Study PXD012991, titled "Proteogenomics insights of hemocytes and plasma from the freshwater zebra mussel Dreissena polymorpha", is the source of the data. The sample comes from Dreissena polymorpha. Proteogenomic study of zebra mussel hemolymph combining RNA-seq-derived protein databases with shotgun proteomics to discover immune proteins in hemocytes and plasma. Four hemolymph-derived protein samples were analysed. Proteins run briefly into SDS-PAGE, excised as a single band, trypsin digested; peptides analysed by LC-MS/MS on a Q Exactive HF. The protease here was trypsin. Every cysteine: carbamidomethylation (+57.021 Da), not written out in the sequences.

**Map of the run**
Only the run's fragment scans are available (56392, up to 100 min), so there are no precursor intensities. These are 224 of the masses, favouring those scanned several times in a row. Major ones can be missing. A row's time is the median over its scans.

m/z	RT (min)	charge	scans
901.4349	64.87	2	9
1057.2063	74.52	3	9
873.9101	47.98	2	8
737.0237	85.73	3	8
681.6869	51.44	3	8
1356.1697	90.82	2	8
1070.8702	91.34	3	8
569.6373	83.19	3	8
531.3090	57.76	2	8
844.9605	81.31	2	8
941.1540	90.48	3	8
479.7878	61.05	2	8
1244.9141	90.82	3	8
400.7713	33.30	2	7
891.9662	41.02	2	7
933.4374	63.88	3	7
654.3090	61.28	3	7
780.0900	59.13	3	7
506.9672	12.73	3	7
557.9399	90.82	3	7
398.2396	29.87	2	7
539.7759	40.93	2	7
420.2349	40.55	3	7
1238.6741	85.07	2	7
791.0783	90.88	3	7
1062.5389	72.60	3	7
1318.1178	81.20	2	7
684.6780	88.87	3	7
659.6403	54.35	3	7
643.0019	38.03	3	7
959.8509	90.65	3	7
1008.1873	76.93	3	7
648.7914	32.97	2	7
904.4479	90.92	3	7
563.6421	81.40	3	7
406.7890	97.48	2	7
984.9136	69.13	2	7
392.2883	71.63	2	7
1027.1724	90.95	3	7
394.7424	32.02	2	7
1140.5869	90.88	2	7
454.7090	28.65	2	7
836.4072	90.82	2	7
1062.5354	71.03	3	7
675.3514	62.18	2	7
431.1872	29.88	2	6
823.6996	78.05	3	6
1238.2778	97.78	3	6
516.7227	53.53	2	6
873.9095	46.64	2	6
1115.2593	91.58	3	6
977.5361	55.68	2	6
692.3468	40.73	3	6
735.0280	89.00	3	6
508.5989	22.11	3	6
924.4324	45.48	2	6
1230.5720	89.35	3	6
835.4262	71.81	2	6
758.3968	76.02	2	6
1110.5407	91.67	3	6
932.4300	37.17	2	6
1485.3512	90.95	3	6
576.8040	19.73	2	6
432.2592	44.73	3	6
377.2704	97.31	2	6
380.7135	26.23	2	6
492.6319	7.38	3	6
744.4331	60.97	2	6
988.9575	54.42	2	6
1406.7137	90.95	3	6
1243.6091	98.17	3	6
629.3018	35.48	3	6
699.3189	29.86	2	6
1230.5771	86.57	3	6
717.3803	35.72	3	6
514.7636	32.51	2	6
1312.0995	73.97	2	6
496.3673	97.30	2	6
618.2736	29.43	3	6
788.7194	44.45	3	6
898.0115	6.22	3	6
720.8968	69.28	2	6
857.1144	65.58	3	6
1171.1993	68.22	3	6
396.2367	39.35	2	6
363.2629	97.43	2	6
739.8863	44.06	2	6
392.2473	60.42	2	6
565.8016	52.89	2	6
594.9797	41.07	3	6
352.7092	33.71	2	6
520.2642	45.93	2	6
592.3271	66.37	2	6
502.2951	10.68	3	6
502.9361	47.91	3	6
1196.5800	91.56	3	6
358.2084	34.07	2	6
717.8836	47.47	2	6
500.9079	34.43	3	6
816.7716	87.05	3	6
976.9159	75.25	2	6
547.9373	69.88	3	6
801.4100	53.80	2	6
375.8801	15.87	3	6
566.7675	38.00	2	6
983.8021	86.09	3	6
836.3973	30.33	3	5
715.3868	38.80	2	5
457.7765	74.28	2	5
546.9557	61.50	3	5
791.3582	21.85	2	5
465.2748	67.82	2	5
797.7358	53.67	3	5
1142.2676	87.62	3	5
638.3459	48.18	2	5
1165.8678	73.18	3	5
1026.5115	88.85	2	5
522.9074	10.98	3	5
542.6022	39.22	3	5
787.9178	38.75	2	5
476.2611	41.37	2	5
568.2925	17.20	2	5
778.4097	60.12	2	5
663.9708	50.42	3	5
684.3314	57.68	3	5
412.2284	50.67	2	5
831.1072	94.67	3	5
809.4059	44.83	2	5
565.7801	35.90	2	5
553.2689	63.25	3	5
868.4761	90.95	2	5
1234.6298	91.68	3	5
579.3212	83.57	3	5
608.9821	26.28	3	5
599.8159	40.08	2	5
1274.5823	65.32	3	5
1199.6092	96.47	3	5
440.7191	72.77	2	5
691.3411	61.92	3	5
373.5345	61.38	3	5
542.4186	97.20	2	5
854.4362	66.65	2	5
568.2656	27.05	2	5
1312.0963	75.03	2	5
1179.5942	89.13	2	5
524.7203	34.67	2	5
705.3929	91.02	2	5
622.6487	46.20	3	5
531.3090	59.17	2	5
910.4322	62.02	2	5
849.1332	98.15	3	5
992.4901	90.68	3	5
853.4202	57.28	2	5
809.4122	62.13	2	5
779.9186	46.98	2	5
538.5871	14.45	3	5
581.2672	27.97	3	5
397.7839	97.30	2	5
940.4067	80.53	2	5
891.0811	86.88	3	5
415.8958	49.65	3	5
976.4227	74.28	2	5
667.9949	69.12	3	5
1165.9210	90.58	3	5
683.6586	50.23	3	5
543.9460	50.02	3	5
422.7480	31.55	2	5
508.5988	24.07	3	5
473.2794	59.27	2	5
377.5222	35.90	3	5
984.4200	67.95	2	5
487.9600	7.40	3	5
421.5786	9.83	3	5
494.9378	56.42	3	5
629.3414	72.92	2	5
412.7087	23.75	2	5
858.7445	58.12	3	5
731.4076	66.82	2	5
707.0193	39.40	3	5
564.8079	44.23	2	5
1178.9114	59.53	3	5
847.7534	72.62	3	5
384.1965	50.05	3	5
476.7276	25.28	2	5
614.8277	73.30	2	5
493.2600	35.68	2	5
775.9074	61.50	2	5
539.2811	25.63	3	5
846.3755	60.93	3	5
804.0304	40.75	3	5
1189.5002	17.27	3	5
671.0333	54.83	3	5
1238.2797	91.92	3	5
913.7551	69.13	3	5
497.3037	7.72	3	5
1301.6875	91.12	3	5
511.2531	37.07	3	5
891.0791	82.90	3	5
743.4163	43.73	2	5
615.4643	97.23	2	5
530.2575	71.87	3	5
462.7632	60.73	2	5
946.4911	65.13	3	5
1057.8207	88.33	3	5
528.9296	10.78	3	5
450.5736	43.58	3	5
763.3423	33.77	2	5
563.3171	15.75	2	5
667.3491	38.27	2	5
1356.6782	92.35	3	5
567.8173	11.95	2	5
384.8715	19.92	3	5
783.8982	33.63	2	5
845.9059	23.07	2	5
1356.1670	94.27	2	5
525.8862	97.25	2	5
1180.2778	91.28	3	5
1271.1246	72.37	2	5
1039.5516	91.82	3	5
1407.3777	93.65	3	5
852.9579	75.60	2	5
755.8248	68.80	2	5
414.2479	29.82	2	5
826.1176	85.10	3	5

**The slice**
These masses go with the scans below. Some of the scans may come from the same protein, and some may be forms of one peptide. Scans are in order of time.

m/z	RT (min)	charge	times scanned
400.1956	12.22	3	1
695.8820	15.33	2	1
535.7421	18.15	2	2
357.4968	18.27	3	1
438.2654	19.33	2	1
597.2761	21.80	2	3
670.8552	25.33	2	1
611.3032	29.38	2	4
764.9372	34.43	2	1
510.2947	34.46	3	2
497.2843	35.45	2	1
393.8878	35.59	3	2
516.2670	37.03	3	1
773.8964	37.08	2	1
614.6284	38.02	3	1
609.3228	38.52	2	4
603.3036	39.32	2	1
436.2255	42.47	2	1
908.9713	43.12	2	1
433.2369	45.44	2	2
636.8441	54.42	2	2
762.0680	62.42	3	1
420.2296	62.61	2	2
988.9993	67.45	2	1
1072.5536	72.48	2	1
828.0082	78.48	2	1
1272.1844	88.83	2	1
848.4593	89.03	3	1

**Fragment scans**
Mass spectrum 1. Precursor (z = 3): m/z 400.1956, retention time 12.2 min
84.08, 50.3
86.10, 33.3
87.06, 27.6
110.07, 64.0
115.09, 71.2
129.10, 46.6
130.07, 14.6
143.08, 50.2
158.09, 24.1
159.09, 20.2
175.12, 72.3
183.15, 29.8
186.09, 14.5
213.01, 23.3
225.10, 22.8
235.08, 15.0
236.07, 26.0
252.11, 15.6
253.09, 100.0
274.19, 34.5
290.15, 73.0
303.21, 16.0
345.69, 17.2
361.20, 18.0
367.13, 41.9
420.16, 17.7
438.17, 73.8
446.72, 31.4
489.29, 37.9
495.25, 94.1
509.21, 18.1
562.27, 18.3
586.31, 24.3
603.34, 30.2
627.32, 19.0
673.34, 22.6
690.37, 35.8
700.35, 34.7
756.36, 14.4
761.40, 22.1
Fragment annotation:
303.21 → y2
489.29 → y3
603.34 → y4
690.37 → y5
345.69 → y5^2
761.40 → y6
253.09 → b2
367.13 → b3
438.17 → b4
509.21 → b5
129.10 → y1-18
586.31 → y4-17
673.34 → y5-17
235.08 → b2-18
420.16 → b4-18
225.10 → a2
115.09 → int AA-28
143.08 → int AA
158.09 → int NA-28
186.09 → int NA
252.11 → int HN
84.08 → Imm-K-17
87.06 → Imm-N
110.07 → Imm-H
159.09 → Imm-W
Potential peptides:
1) DHNAASNWRK - very strong
Protein: Vinculin (DPMN_012852, A0A9D4N7T8)

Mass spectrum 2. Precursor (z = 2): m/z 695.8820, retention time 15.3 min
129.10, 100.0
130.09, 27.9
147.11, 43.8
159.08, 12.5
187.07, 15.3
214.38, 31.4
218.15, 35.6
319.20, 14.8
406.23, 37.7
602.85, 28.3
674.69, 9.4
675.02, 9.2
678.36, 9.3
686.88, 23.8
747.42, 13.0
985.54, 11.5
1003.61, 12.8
Fragment annotation:
147.11 → y1
218.15 → y2
319.20 → y3
406.23 → y4
747.42 → y7
1003.61 → y9
602.85 → y12^2
187.07 → b2
985.54 → b10
129.10 → y1-18
130.09 → y1-17
159.08 → a2
686.88 → p-18^2
Potential peptides:
1) GEGGSKKDLISTAK - very strong
Protein: Vinculin (DPMN_012852, A0A9D4N7T8)

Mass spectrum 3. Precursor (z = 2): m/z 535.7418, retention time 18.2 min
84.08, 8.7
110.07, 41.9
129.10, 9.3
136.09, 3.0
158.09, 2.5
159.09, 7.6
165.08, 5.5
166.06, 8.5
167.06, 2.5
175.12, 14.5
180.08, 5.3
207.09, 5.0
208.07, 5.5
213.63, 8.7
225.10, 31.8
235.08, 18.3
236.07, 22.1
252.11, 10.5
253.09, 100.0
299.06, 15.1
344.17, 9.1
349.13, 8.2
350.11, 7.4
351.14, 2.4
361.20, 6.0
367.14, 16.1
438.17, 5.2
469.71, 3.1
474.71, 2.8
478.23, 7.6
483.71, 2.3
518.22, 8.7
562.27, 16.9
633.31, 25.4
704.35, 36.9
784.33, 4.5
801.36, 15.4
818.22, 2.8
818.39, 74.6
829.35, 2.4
Compared with scan 1, the neutral mass is about 128.10 Da lighter. Shared peaks include scan 1's b2, b3 and b4. Moved by the same mass: scan 1's y2 to 175.12 (y1 here), y3 to 361.20 (y2 here), y5 to 562.27 (y4 here), y6 to 633.31 (y5 here).
Fragment annotation:
175.12 → y1
361.20 → y2
562.27 → y4
633.31 → y5
704.35 → y6
818.39 → y7
478.23 → y8^2
253.09 → b2
367.14 → b3
438.17 → b4
158.09 → y1-17
344.17 → y2-17
801.36 → y7-17
469.71 → y8-17^2
235.08 → b2-18
349.13 → b3-18
350.11 → b3-17
225.10 → a2
252.11 → int HN
110.07 → Imm-H
159.09 → Imm-W
Potential peptides:
1) DHNAASNWR - very strong
Protein: Vinculin (DPMN_012852, A0A9D4N7T8)

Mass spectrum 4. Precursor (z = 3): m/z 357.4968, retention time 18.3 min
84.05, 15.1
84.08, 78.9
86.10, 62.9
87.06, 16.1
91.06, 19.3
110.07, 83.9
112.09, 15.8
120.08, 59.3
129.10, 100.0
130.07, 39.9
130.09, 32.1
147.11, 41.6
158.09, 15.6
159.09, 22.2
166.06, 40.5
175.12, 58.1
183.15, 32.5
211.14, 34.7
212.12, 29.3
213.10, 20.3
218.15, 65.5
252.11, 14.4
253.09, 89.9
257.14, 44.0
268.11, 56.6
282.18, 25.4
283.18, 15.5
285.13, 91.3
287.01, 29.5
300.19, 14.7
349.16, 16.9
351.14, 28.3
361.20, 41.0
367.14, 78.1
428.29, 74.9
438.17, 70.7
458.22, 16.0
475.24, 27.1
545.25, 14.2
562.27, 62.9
The same neutral mass as scan 3, in a different charge state and at about the same time. Shared peaks include that scan's b2, b3, b4, y1, y2 and y4.
Fragment annotation:
175.12 → y1
361.20 → y2
475.24 → y3
562.27 → y4
253.09 → b2
367.14 → b3
438.17 → b4
158.09 → y1-17
458.22 → y3-17
545.25 → y4-17
87.06 → Imm-N
110.07 → Imm-H
112.09 → Imm-R-17
159.09 → Imm-W
Potential peptides:
1) DHNAASNWR - very strong
Protein: Vinculin (DPMN_012852, A0A9D4N7T8)

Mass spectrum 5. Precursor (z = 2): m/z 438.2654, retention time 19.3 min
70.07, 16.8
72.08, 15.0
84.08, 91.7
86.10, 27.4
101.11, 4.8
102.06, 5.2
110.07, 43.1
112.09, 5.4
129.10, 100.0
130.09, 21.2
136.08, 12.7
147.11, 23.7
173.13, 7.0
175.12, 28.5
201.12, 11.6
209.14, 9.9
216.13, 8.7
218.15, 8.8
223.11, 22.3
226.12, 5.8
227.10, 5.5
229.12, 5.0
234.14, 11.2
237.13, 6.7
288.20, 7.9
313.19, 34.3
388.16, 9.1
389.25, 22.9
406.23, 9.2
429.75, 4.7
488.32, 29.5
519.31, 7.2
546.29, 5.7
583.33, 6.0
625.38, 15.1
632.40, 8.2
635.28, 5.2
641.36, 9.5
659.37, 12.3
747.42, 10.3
Compared with scan 2, the neutral mass is about 515.23 Da lighter. The peaks in common include that scan's y1, y2, y4 and y7.
Fragment annotation:
147.11 → y1
218.15 → y2
406.23 → y4
519.31 → y5
632.40 → y6
747.42 → y7
129.10 → y1-18
130.09 → y1-17
201.12 → y2-17
226.12 → b2-18
227.10 → b2-17
641.36 → b6-17
101.11 → a1
216.13 → a2
429.75 → p-17^2
84.08 → Imm-K-17
86.10 → Imm-L/I
Potential peptides:
1) KDLISTAK - very strong
Protein: Vinculin (DPMN_012852, A0A9D4N7T8)

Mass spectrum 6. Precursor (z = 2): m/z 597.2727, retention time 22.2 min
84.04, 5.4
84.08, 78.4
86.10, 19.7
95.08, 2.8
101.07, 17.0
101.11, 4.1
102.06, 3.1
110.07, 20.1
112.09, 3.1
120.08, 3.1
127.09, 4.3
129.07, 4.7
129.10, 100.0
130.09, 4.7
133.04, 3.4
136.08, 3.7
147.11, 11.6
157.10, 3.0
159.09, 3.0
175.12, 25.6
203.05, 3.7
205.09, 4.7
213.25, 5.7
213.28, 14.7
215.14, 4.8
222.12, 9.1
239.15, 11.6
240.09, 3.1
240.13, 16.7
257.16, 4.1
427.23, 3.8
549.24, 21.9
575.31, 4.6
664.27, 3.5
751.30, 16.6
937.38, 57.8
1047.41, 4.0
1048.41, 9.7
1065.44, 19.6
Fragment annotation:
175.12 → y1
549.24 → y4
664.27 → y5
751.30 → y6
937.38 → y7
1065.44 → y8
257.16 → b2
1048.41 → y8-17
239.15 → b2-18
240.13 → b2-17
101.11 → a1
84.04 → Imm-E-18
84.08 → Imm-K-17
101.07 → Imm-Q
102.06 → Imm-E
112.09 → Imm-R-17
159.09 → Imm-W
Potential peptides:
1) KQWSDNMER - very strong
Protein: Vinculin (DPMN_012852, A0A9D4N7T8)

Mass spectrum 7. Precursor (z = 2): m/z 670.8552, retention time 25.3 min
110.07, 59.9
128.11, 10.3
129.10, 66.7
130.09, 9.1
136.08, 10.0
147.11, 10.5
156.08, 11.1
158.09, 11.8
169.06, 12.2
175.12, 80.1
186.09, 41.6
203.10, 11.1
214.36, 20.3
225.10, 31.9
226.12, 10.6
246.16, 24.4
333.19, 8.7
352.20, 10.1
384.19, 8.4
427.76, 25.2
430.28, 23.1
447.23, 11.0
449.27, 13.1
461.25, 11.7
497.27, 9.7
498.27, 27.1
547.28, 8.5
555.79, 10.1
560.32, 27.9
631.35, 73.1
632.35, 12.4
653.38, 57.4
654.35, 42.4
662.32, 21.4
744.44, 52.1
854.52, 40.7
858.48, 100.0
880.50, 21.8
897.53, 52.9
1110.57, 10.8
Fragment annotation:
175.12 → y1
246.16 → y2
430.28 → y4
897.53 → y8
449.27 → y8^2
186.09 → b2
880.50 → y8-17
169.06 → b2-17
225.10 → b3-18
158.09 → a2
384.19 → int SPQA
Potential peptides:
1) GQGNSPQAK(+43.01)AIAR - weak
Protein: Vinculin (DPMN_012852, A0A9D4N7T8), if the peptide is right

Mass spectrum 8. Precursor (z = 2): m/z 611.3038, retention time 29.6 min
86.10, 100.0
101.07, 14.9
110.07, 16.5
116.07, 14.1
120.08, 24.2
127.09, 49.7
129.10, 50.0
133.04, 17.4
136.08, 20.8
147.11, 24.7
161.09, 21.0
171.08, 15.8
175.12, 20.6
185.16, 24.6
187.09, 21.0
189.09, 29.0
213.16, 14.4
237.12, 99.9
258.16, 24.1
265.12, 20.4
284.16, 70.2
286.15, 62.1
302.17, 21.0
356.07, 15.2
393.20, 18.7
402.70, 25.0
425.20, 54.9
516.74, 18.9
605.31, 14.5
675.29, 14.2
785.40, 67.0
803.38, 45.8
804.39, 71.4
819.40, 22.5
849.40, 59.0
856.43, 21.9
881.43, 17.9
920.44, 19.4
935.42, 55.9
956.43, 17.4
Fragment annotation:
147.11 → y1
605.31 → y5
849.40 → y7
425.20 → y7^2
920.44 → y8
189.09 → b2
302.17 → b3
129.10 → y1-18
785.40 → y7-64
393.20 → y7-64^2
856.43 → y8-64
171.08 → b2-18
284.16 → b3-18
161.09 → a2
86.10 → Imm-L/I
101.07 → Imm-Q
133.04 → Imm-C(cam)
Potential peptides:
1) STIAPM(+15.99)VQCAK - very strong
Protein: Vinculin (DPMN_012852, A0A9D4N7T8)

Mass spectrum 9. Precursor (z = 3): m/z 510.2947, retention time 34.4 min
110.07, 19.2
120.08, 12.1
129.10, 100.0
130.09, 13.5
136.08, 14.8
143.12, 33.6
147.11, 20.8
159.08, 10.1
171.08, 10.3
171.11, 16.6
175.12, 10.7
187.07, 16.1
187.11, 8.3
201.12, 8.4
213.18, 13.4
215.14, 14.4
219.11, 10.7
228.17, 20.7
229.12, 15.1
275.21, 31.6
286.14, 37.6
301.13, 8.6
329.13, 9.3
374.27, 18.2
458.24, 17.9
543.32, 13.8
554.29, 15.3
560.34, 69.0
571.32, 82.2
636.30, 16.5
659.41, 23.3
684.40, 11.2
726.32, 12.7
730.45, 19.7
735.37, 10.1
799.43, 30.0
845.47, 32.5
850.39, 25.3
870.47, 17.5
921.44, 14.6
Fragment annotation:
147.11 → y1
275.21 → y2
374.27 → y3
560.34 → y5
659.41 → y6
730.45 → y7
845.47 → y8
458.24 → b5
571.32 → b6
684.40 → b7
799.43 → b8
870.47 → b9
129.10 → y1-18
130.09 → y1-17
554.29 → b6-17
543.32 → a6
159.08 → int DA-28
187.07 → int DA
201.12 → int ID-28
228.17 → int VK
229.12 → int ID
Potential peptides:
1) KANSGLIDAVGEVKK - very strong
Protein: Vinculin (DPMN_012852, A0A9D4N7T8)
Likely also present: VADVSGDVMK (2+), giving b2 171.11, b3 286.14, y6 636.30, y7 735.37, y8 850.39, y9 921.44

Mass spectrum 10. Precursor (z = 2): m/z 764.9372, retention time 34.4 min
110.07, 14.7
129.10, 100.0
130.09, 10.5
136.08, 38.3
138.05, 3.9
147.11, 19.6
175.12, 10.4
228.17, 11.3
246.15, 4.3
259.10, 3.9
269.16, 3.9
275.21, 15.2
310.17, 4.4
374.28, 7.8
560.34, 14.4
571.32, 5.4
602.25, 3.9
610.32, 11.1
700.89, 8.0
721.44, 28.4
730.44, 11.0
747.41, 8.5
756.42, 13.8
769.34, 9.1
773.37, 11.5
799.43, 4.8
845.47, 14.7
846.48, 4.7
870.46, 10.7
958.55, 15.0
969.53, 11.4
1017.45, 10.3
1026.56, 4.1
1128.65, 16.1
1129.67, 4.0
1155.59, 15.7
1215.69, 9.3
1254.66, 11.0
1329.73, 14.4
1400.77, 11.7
The same neutral mass as scan 9, at another charge and at about the same time. Shared peaks include that scan's b8, b9, y1, y2, y3, y5, y7 and y8.
Fragment annotation:
147.11 → y1
275.21 → y2
374.28 → y3
560.34 → y5
730.44 → y7
845.47 → y8
958.55 → y9
1128.65 → y11
1215.69 → y12
1329.73 → y13
1400.77 → y14
700.89 → y14^2
571.32 → b6
799.43 → b8
870.46 → b9
969.53 → b10
1026.56 → b11
1155.59 → b12
1254.66 → b13
129.10 → y1-18
130.09 → y1-17
756.42 → p-17^2
228.17 → int VK
259.10 → int NSG
Potential peptides:
1) KANSGLIDAVGEVKK - very strong
Protein: Vinculin (DPMN_012852, A0A9D4N7T8)

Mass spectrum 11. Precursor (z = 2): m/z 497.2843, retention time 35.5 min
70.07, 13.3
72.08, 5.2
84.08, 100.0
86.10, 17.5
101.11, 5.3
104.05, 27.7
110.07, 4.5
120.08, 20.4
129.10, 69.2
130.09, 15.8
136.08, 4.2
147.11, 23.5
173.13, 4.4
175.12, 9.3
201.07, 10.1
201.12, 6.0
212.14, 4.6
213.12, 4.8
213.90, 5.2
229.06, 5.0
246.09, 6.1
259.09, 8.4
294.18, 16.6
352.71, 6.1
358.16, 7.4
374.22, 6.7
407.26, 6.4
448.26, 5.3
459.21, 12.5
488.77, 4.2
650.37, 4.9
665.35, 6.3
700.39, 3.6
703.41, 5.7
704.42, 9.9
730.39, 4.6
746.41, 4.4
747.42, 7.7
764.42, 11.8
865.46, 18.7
Fragment annotation:
147.11 → y1
294.18 → y2
407.26 → y3
665.35 → y5
764.42 → y6
865.46 → y7
129.10 → y1-18
130.09 → y1-17
746.41 → y6-18
212.14 → b2-18
213.12 → b2-17
101.11 → a1
488.77 → p-17^2
358.16 → int VEE
459.21 → int TVEE
72.08 → Imm-V
84.08 → Imm-K-17
86.10 → Imm-L/I
120.08 → Imm-F
Potential peptides:
1) KTVEEIFK - very strong
Protein: Vinculin (DPMN_012852, A0A9D4N7T8)

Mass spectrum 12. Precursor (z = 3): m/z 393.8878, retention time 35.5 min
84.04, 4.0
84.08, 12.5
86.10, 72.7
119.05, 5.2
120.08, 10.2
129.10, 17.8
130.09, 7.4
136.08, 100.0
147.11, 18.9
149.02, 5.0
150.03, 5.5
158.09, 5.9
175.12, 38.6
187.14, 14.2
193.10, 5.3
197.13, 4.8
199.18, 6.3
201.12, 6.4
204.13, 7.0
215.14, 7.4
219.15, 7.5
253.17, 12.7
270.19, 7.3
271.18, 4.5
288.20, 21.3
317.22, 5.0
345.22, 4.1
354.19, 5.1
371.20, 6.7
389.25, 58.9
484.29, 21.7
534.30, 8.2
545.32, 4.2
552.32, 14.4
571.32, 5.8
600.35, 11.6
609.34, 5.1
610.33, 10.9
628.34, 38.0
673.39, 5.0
Fragment annotation:
175.12 → y1
288.20 → y2
389.25 → y3
552.32 → y4
609.34 → y5
270.19 → b2
484.29 → b4
571.32 → b5
628.34 → b6
158.09 → y1-17
271.18 → y2-17
534.30 → y4-18
253.17 → b2-17
610.33 → b6-18
600.35 → a6
187.14 → int TI-28
197.13 → int TI-18
215.14 → int TI
371.20 → int RVD
86.10 → Imm-L/I
136.08 → Imm-Y
Potential peptides:
1) IRVDSGYTIR - very strong
Protein: Vinculin (DPMN_012852, A0A9D4N7T8)

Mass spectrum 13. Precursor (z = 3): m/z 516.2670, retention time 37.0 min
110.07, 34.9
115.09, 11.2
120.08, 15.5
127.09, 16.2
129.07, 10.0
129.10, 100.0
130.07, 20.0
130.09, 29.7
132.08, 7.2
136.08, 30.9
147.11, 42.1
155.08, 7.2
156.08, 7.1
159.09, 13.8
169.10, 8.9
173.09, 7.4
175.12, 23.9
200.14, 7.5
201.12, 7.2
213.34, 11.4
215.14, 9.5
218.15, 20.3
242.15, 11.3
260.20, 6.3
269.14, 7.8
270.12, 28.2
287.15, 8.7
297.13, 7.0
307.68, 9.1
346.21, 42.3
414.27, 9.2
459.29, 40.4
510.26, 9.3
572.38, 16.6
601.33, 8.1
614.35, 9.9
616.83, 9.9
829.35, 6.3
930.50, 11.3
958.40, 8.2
Fragment annotation:
147.11 → y1
218.15 → y2
346.21 → y4
459.29 → y5
572.38 → y6
930.50 → y9
616.83 → y12^2
129.10 → y1-18
130.09 → y1-17
200.14 → y2-18
201.12 → y2-17
297.13 → b2-18
829.35 → b7-17
958.40 → b8-17
287.15 → a2
510.26 → p-18^3
242.15 → int IGA
159.09 → Imm-W
Potential peptides:
1) QWSSKDNEIIGAAK - very strong
Protein: Vinculin (DPMN_012852, A0A9D4N7T8)

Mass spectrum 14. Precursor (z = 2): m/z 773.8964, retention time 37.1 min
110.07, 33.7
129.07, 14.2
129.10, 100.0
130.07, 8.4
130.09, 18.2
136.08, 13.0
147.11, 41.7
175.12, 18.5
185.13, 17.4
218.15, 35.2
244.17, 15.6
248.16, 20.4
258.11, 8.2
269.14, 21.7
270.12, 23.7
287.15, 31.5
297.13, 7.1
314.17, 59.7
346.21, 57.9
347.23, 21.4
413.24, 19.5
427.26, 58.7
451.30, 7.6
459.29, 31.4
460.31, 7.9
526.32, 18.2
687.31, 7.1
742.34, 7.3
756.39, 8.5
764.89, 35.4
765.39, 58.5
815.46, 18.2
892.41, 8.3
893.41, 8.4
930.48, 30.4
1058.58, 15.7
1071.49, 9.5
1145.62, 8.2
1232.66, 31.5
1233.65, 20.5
Same neutral mass as scan 13, at another charge and at about the same time. Recurring here: scan 13's y1, y2, y4, y5 and y9.
Fragment annotation:
147.11 → y1
218.15 → y2
346.21 → y4
459.29 → y5
815.46 → y8
930.48 → y9
1058.58 → y10
1145.62 → y11
1232.66 → y12
129.10 → y1-18
130.09 → y1-17
297.13 → b2-18
287.15 → a2
764.89 → p-18^2
765.39 → p-17^2
129.07 → int GA
413.24 → int EIIG
Potential peptides:
1) QWSSKDNEIIGAAK - very strong
Protein: Vinculin (DPMN_012852, A0A9D4N7T8)

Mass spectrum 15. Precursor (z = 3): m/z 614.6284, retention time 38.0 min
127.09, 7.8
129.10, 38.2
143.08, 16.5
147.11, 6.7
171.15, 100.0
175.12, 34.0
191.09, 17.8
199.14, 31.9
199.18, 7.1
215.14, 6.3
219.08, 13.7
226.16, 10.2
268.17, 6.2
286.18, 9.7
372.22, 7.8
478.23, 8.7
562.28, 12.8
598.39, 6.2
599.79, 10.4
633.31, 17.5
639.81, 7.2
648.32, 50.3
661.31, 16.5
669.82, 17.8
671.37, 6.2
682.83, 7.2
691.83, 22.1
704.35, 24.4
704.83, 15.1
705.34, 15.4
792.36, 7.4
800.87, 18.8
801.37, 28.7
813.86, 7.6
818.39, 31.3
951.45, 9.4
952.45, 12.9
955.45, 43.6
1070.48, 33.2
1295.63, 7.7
Fragment annotation: none
Potential peptides: no confident match

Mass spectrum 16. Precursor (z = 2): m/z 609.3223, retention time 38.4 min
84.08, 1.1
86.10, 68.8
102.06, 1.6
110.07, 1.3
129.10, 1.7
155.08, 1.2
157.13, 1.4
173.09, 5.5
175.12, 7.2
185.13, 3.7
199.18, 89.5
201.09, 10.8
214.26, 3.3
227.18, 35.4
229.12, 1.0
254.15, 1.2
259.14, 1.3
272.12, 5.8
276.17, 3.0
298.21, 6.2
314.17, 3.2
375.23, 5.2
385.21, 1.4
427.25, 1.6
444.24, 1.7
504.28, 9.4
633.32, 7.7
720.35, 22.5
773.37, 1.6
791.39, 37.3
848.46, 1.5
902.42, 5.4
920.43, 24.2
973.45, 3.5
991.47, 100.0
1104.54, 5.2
Fragment annotation:
175.12 → y1
276.17 → y2
375.23 → y3
504.28 → y4
633.32 → y5
720.35 → y6
791.39 → y7
920.43 → y8
991.47 → y9
1104.54 → y10
227.18 → b2
298.21 → b3
427.25 → b4
259.14 → y2-17
773.37 → y7-18
902.42 → y8-18
973.45 → y9-18
199.18 → a2
157.13 → int IA-28
173.09 → int AE-28
185.13 → int IA
201.09 → int AE
229.12 → int EV
272.12 → int AEA
314.17 → int IAE
385.21 → int IAEA
86.10 → Imm-L/I
102.06 → Imm-E
Potential peptides:
1) LIAEASEEVTR - very strong
Protein: Vinculin (DPMN_012852, A0A9D4N7T8)

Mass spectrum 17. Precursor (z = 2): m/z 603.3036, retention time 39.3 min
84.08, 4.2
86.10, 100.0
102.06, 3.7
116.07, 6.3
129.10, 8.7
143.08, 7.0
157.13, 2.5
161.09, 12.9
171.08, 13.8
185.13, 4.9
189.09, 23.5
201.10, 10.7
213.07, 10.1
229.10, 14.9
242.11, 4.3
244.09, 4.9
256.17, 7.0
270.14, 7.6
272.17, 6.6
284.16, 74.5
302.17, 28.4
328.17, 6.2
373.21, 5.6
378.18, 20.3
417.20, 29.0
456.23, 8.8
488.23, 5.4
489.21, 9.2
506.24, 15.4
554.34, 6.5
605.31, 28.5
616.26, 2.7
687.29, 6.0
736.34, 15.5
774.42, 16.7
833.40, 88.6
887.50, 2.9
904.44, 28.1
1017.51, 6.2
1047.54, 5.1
Compared with scan 8, this peptide measures about 16.00 Da lighter. Recurring here: scan 8's b2, b3 and y5. Moved by the same mass, divided by the ion's charge: that scan's y7 to 833.40, y7^2 to 417.20, y8 to 904.44.
Fragment annotation:
378.18 → y3
506.24 → y4
605.31 → y5
736.34 → y6
833.40 → y7
417.20 → y7^2
904.44 → y8
1017.51 → y9
189.09 → b2
302.17 → b3
373.21 → b4
129.10 → y1-18
488.23 → y4-18
489.21 → y4-17
171.08 → b2-18
284.16 → b3-18
161.09 → a2
157.13 → int IA-28
185.13 → int IA
201.10 → int PM-28
229.10 → int PM
328.17 → int PMV
456.23 → int PMVQ
616.26 → int PMVQC
687.29 → int PMVQCA
84.08 → Imm-K-17
86.10 → Imm-L/I
Potential peptides:
1) STIAPMVQCAK - very strong
Protein: Vinculin (DPMN_012852, A0A9D4N7T8)

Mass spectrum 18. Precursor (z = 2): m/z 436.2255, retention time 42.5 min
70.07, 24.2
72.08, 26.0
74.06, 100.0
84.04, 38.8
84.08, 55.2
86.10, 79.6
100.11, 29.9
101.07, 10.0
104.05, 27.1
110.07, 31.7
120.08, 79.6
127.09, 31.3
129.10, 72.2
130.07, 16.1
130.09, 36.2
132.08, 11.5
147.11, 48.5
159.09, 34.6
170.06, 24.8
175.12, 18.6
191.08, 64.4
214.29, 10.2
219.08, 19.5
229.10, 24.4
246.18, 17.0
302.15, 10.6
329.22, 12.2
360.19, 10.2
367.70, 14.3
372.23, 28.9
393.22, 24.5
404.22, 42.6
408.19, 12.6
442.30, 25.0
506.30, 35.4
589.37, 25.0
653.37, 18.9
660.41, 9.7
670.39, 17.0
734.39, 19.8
Fragment annotation:
147.11 → y1
246.18 → y2
393.22 → y3
506.30 → y4
653.37 → y5
219.08 → b2
129.10 → y1-18
130.09 → y1-17
329.22 → y3-64
442.30 → y4-64
589.37 → y5-64
660.41 → y6-64
302.15 → b3-64
191.08 → a2
404.22 → p-64^2
408.19 → int FLM(+15.99)
72.08 → Imm-V
84.08 → Imm-K-17
86.10 → Imm-L/I
104.05 → Imm-M
120.08 → Imm-F
Potential peptides:
1) M(+15.99)AFLM(+15.99)VK - very strong
Protein: Vinculin (DPMN_012852, A0A9D4N7T8)

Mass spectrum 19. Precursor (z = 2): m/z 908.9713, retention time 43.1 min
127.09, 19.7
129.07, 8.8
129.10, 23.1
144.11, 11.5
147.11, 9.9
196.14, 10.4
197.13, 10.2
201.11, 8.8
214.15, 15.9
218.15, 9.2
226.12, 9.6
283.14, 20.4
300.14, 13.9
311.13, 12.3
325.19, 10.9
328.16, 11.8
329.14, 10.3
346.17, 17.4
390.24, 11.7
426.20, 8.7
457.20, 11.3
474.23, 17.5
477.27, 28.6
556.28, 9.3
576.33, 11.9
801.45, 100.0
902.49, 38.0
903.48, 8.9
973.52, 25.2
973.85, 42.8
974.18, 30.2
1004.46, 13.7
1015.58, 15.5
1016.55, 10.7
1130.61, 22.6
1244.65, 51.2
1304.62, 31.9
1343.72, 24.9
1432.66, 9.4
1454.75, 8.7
Fragment annotation:
147.11 → y1
218.15 → y2
390.24 → y4
477.27 → y5
576.33 → y6
801.45 → y8
902.49 → y9
1015.58 → y10
1130.61 → y11
1244.65 → y12
1343.72 → y13
346.17 → b3
474.23 → b4
129.10 → y1-18
1454.75 → y14-17
328.16 → b3-18
329.14 → b3-17
457.20 → b4-17
556.28 → b5-17
226.12 → int PQ
325.19 → int PQV
Potential peptides:
1) SSK(+43.01)QVNDLTPQVSTAAK - strong
Protein: Vinculin (DPMN_012852, A0A9D4N7T8)

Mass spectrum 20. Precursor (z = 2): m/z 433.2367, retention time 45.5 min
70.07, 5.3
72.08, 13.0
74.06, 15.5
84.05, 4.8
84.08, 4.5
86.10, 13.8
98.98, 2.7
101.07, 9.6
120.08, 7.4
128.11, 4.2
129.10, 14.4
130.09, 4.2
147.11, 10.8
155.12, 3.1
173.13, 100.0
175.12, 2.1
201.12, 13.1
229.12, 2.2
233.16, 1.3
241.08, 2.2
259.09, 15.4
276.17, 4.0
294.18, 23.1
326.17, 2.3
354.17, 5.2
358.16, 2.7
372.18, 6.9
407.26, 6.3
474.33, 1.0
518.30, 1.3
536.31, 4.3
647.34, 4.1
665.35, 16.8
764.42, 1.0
Against scan 11, this peptide measures about 128.10 Da lighter. Recurring here: scan 11's y1, y2, y3, y5 and y6.
Fragment annotation:
147.11 → y1
294.18 → y2
407.26 → y3
536.31 → y4
665.35 → y5
764.42 → y6
201.12 → b2
129.10 → y1-18
130.09 → y1-17
276.17 → y2-18
518.30 → y4-18
647.34 → y5-18
74.06 → a1
173.13 → a2
229.12 → int VE
241.08 → int EE-18
259.09 → int EE
354.17 → int EEI-18
358.16 → int VEE
372.18 → int EEI
72.08 → Imm-V
84.05 → Imm-E-18
84.08 → Imm-K-17
86.10 → Imm-L/I
120.08 → Imm-F
Potential peptides:
1) TVEEIFK - very strong
Protein: Vinculin (DPMN_012852, A0A9D4N7T8)

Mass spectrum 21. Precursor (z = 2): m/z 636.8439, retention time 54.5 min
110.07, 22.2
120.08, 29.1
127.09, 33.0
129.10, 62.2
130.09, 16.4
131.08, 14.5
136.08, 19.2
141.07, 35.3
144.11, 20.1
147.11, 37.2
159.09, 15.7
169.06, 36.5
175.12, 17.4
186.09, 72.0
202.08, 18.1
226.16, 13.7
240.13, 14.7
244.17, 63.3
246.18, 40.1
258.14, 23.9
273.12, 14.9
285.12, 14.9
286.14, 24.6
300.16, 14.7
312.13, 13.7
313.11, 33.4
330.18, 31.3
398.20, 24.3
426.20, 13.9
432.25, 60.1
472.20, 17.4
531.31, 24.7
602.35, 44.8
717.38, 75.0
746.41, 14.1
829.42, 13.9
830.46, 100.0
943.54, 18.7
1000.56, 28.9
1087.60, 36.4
Fragment annotation:
147.11 → y1
246.18 → y2
432.25 → y4
531.31 → y5
602.35 → y6
717.38 → y7
830.46 → y8
943.54 → y9
1000.56 → y10
1087.60 → y11
186.09 → b2
273.12 → b3
129.10 → y1-18
130.09 → y1-17
169.06 → b2-17
312.13 → b4-18
313.11 → b4-17
426.20 → b5-17
202.08 → int NS
240.13 → int SGL-18
258.14 → int SGL
286.14 → int DAV
300.16 → int IDA
Potential peptides:
1) ANSGLIDAVGEVK - very strong
Protein: Vinculin (DPMN_012852, A0A9D4N7T8)

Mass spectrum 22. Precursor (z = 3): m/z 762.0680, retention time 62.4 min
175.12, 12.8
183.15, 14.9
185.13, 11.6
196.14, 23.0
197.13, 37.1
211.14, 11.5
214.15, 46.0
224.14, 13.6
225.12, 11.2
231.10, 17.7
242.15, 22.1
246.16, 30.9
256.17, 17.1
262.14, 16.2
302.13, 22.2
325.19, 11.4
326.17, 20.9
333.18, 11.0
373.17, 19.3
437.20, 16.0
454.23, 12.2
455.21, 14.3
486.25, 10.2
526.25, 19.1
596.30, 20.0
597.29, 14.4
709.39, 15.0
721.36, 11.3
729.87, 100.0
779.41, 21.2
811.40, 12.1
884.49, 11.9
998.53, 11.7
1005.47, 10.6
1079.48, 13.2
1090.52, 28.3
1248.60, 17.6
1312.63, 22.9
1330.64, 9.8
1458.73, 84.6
Fragment annotation:
262.14 → y2
333.18 → y3
1090.52 → y10
1248.60 → y12
1458.73 → y14
729.87 → y14^2
779.41 → y15^2
242.15 → b2
721.36 → y14-17^2
224.14 → b2-18
225.12 → b2-17
325.19 → b3-18
326.17 → b3-17
454.23 → b4-18
455.21 → b4-17
526.25 → b5-17
709.39 → b7-18
214.15 → a2
183.15 → int PL-28
185.13 → int AI
197.13 → int VP
211.14 → int PL
231.10 → int TE
256.17 → int AAI
302.13 → int TEA
373.17 → int TEAA
Potential peptides:
1) QLTEAAIVPLGTPGRDANFADK - strong
Protein: Vinculin (DPMN_012852, A0A9D4N7T8)

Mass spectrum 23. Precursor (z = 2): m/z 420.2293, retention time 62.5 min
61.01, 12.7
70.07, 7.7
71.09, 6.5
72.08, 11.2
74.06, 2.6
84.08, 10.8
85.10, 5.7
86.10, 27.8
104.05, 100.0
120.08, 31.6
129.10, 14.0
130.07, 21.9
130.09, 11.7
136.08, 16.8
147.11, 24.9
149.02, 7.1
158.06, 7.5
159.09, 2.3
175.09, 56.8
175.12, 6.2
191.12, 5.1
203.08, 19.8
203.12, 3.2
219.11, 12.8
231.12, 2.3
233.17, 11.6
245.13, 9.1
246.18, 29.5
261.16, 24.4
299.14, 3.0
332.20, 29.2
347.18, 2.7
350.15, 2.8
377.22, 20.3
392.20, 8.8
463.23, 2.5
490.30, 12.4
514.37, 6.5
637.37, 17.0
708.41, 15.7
Fragment annotation:
147.11 → y1
246.18 → y2
377.22 → y3
490.30 → y4
637.37 → y5
708.41 → y6
203.08 → b2
350.15 → b3
463.23 → b4
129.10 → y1-18
130.09 → y1-17
175.09 → a2
191.12 → int AF-28
203.12 → int MV-28
219.11 → int AF
231.12 → int MV
233.17 → int FL-28
245.13 → int LM
261.16 → int FL
332.20 → int AFL
392.20 → int FLM
72.08 → Imm-V
84.08 → Imm-K-17
86.10 → Imm-L/I
104.05 → Imm-M
120.08 → Imm-F
Potential peptides:
1) MAFLMVK - very strong
Protein: Vinculin (DPMN_012852, A0A9D4N7T8)

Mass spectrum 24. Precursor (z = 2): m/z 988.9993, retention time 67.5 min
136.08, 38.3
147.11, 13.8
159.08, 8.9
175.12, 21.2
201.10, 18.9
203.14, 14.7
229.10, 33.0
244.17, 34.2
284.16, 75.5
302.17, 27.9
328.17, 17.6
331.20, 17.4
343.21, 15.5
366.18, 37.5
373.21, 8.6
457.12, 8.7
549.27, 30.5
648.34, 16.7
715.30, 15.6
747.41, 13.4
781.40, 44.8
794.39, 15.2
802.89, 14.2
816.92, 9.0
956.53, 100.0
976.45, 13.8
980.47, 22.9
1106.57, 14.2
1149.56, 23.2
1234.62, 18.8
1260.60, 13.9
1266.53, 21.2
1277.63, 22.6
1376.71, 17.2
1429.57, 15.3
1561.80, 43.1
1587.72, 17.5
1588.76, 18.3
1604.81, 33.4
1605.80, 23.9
Compared with scan 17, this peptide measures about 771.39 Da heavier. Recurring here: that scan's b3 and b4. Shifted by that mass, divided by the ion's charge: scan 17's y3 to 1149.56 (y10 here), y4 to 1277.63 (y11 here), y5 to 1376.71 (y12 here), y7 to 1604.81 (y14 here), y7^2 to 802.89 (y14^2 here).
Fragment annotation:
147.11 → y1
244.17 → y2
331.20 → y3
549.27 → y5
648.34 → y6
747.41 → y7
1149.56 → y10
1277.63 → y11
1376.71 → y12
1604.81 → y14
802.89 → y14^2
302.17 → b3
373.21 → b4
1260.60 → y11-17
794.39 → y14-17^2
284.16 → b3-18
328.17 → int PMV
Potential peptides:
1) STIAPMVQCAK(+43.01)VVSMSPK - strong
Protein: Vinculin (DPMN_012852, A0A9D4N7T8)

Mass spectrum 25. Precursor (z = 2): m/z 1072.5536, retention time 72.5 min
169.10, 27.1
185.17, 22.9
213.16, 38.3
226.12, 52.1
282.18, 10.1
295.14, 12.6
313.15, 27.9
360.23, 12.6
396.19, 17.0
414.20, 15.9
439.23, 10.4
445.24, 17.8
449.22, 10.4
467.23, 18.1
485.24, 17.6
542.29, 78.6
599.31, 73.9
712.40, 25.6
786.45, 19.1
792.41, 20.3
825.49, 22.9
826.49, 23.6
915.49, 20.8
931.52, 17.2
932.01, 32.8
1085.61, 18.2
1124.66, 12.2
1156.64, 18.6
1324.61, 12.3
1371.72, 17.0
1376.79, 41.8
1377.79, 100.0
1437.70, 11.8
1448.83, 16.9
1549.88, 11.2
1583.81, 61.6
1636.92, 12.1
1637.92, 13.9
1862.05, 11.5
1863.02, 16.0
Fragment annotation:
786.45 → y6
915.49 → y7
1085.61 → y9
1156.64 → y10
1371.72 → y12
1583.81 → y14
792.41 → y14^2
213.16 → b2
360.23 → b3
185.17 → a2
Potential peptides:
1) IVFSNPDSQAAVEHFELLK - strong
Protein: Vinculin (DPMN_012852, A0A9D4N7T8)

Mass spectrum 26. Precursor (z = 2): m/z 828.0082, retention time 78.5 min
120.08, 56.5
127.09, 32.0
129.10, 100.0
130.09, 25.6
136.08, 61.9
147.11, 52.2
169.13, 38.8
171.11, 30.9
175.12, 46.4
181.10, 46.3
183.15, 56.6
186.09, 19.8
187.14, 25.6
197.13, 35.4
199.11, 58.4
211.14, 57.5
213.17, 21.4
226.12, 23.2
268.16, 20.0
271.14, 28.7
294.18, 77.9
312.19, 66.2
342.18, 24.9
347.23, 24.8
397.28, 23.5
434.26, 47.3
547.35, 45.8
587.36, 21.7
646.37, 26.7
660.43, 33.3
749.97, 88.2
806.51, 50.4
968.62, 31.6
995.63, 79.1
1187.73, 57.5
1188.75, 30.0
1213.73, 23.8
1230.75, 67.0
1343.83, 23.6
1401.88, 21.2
Fragment annotation:
147.11 → y1
347.23 → y3
434.26 → y4
547.35 → y5
660.43 → y6
587.36 → y10^2
1230.75 → y11
1343.83 → y12
211.14 → b2
312.19 → b3
129.10 → y1-18
130.09 → y1-17
294.18 → b3-18
183.15 → a2
Potential peptides:
1) IPTIGTQLK(+43.01)ILSTVK - strong
Protein: Vinculin (DPMN_012852, A0A9D4N7T8)

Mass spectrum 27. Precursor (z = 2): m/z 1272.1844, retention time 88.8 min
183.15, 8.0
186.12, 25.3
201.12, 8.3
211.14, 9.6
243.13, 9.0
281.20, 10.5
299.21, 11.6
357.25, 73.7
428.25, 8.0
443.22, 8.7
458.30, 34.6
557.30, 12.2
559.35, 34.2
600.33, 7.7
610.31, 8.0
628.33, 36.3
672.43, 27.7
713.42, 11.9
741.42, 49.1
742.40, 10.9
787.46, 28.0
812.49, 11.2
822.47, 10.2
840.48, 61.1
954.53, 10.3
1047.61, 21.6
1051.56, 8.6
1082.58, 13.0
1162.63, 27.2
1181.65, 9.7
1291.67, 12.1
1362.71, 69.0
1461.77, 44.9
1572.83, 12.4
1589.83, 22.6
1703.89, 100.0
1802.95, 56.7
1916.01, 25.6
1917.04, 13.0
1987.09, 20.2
Fragment annotation:
357.25 → y3
458.30 → y4
559.35 → y5
672.43 → y6
787.46 → y7
1047.61 → y9
1162.63 → y10
1291.67 → y11
1362.71 → y12
1461.77 → y13
1589.83 → y14
1703.89 → y15
1802.95 → y16
1916.01 → y17
1987.09 → y18
186.12 → b2
299.21 → b3
428.25 → b4
557.30 → b5
628.33 → b6
741.42 → b7
840.48 → b8
954.53 → b9
1082.58 → b10
1181.65 → b11
1572.83 → y14-17
281.20 → b3-18
610.31 → b6-18
822.47 → b8-18
713.42 → a7
812.49 → a8
183.15 → int PL-28
211.14 → int PL
243.13 → int IE
443.22 → int IEEA
Potential peptides:
1) GKIEEALVNQVAEDFIDITTPLK - very strong
Protein: Vinculin (DPMN_012852, A0A9D4N7T8)

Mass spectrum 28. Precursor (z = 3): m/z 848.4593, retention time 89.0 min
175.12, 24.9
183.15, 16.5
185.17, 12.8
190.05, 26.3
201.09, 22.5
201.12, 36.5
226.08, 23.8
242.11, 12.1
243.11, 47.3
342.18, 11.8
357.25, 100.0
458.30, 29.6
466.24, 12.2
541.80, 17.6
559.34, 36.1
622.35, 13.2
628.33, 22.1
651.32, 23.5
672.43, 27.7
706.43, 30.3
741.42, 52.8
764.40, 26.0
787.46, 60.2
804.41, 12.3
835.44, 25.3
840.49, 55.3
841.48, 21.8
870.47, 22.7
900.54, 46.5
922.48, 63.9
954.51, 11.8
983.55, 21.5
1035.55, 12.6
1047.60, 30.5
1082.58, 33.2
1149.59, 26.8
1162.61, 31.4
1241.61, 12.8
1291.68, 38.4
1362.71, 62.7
The same neutral mass as scan 27, in a different charge state and at about the same time. The peaks in common include that scan's y3, y4, y5, y6, y7, y9, y11 and y12.
Fragment annotation:
357.25 → y3
458.30 → y4
559.34 → y5
672.43 → y6
787.46 → y7
900.54 → y8
1047.60 → y9
1291.68 → y11
1362.71 → y12
628.33 → b6
741.42 → b7
840.49 → b8
1082.58 → b10
541.80 → b10^2
201.09 → int EA
243.11 → int NQ
342.18 → int VNQ
Potential peptides:
1) GKIEEALVNQVAEDFIDITTPLK - very strong
Protein: Vinculin (DPMN_012852, A0A9D4N7T8)

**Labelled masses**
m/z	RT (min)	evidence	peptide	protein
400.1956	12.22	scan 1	DHNAASNWRK	Vinculin (A0A9D4N7T8)
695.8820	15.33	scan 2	GEGGSKKDLISTAK	Vinculin (A0A9D4N7T8)
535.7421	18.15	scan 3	DHNAASNWR	Vinculin (A0A9D4N7T8)
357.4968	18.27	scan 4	DHNAASNWR	Vinculin (A0A9D4N7T8)
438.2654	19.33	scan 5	KDLISTAK	Vinculin (A0A9D4N7T8)
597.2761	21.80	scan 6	KQWSDNMER	Vinculin (A0A9D4N7T8)
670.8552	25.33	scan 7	GQGNSPQAK(+43.01)AIAR (only a guess)	Vinculin (A0A9D4N7T8), if the peptide is right
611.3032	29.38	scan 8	STIAPM(+15.99)VQCAK	Vinculin (A0A9D4N7T8)
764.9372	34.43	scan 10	KANSGLIDAVGEVKK	Vinculin (A0A9D4N7T8)
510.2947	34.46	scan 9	KANSGLIDAVGEVKK	Vinculin (A0A9D4N7T8)
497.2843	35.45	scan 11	KTVEEIFK	Vinculin (A0A9D4N7T8)
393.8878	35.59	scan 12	IRVDSGYTIR	Vinculin (A0A9D4N7T8)
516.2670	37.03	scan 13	QWSSKDNEIIGAAK	Vinculin (A0A9D4N7T8)
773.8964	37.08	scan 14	QWSSKDNEIIGAAK	Vinculin (A0A9D4N7T8)
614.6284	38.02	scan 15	unlabelled	-
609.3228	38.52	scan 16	LIAEASEEVTR	Vinculin (A0A9D4N7T8)
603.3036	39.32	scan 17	STIAPMVQCAK	Vinculin (A0A9D4N7T8)
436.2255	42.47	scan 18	M(+15.99)AFLM(+15.99)VK	Vinculin (A0A9D4N7T8)
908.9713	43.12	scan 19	SSK(+43.01)QVNDLTPQVSTAAK	Vinculin (A0A9D4N7T8)
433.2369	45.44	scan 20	TVEEIFK	Vinculin (A0A9D4N7T8)
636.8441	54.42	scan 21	ANSGLIDAVGEVK	Vinculin (A0A9D4N7T8)
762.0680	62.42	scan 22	QLTEAAIVPLGTPGRDANFADK	Vinculin (A0A9D4N7T8)
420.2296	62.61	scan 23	MAFLMVK	Vinculin (A0A9D4N7T8)
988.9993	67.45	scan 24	STIAPMVQCAK(+43.01)VVSMSPK	Vinculin (A0A9D4N7T8)
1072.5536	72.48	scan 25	IVFSNPDSQAAVEHFELLK	Vinculin (A0A9D4N7T8)
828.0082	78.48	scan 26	IPTIGTQLK(+43.01)ILSTVK	Vinculin (A0A9D4N7T8)
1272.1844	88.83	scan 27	GKIEEALVNQVAEDFIDITTPLK	Vinculin (A0A9D4N7T8)
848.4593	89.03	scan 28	GKIEEALVNQVAEDFIDITTPLK	Vinculin (A0A9D4N7T8)

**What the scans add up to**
- Scans 1, 2, 3, 4, 5, 6, 8, 9, 10, 11, 12, 13, 14, 16, 17, 18, 19, 20, 21, 22, 23, 24, 25, 26, 27 and 28: 20 peptides of Vinculin (DPMN_012852, A0A9D4N7T8). These scans cover residues 458-502, 530-582, 666-707, 856-869, 871-877, 884-908, 933-947 and 991-1000 of its 1009 residues. Scan 7 may belong here too.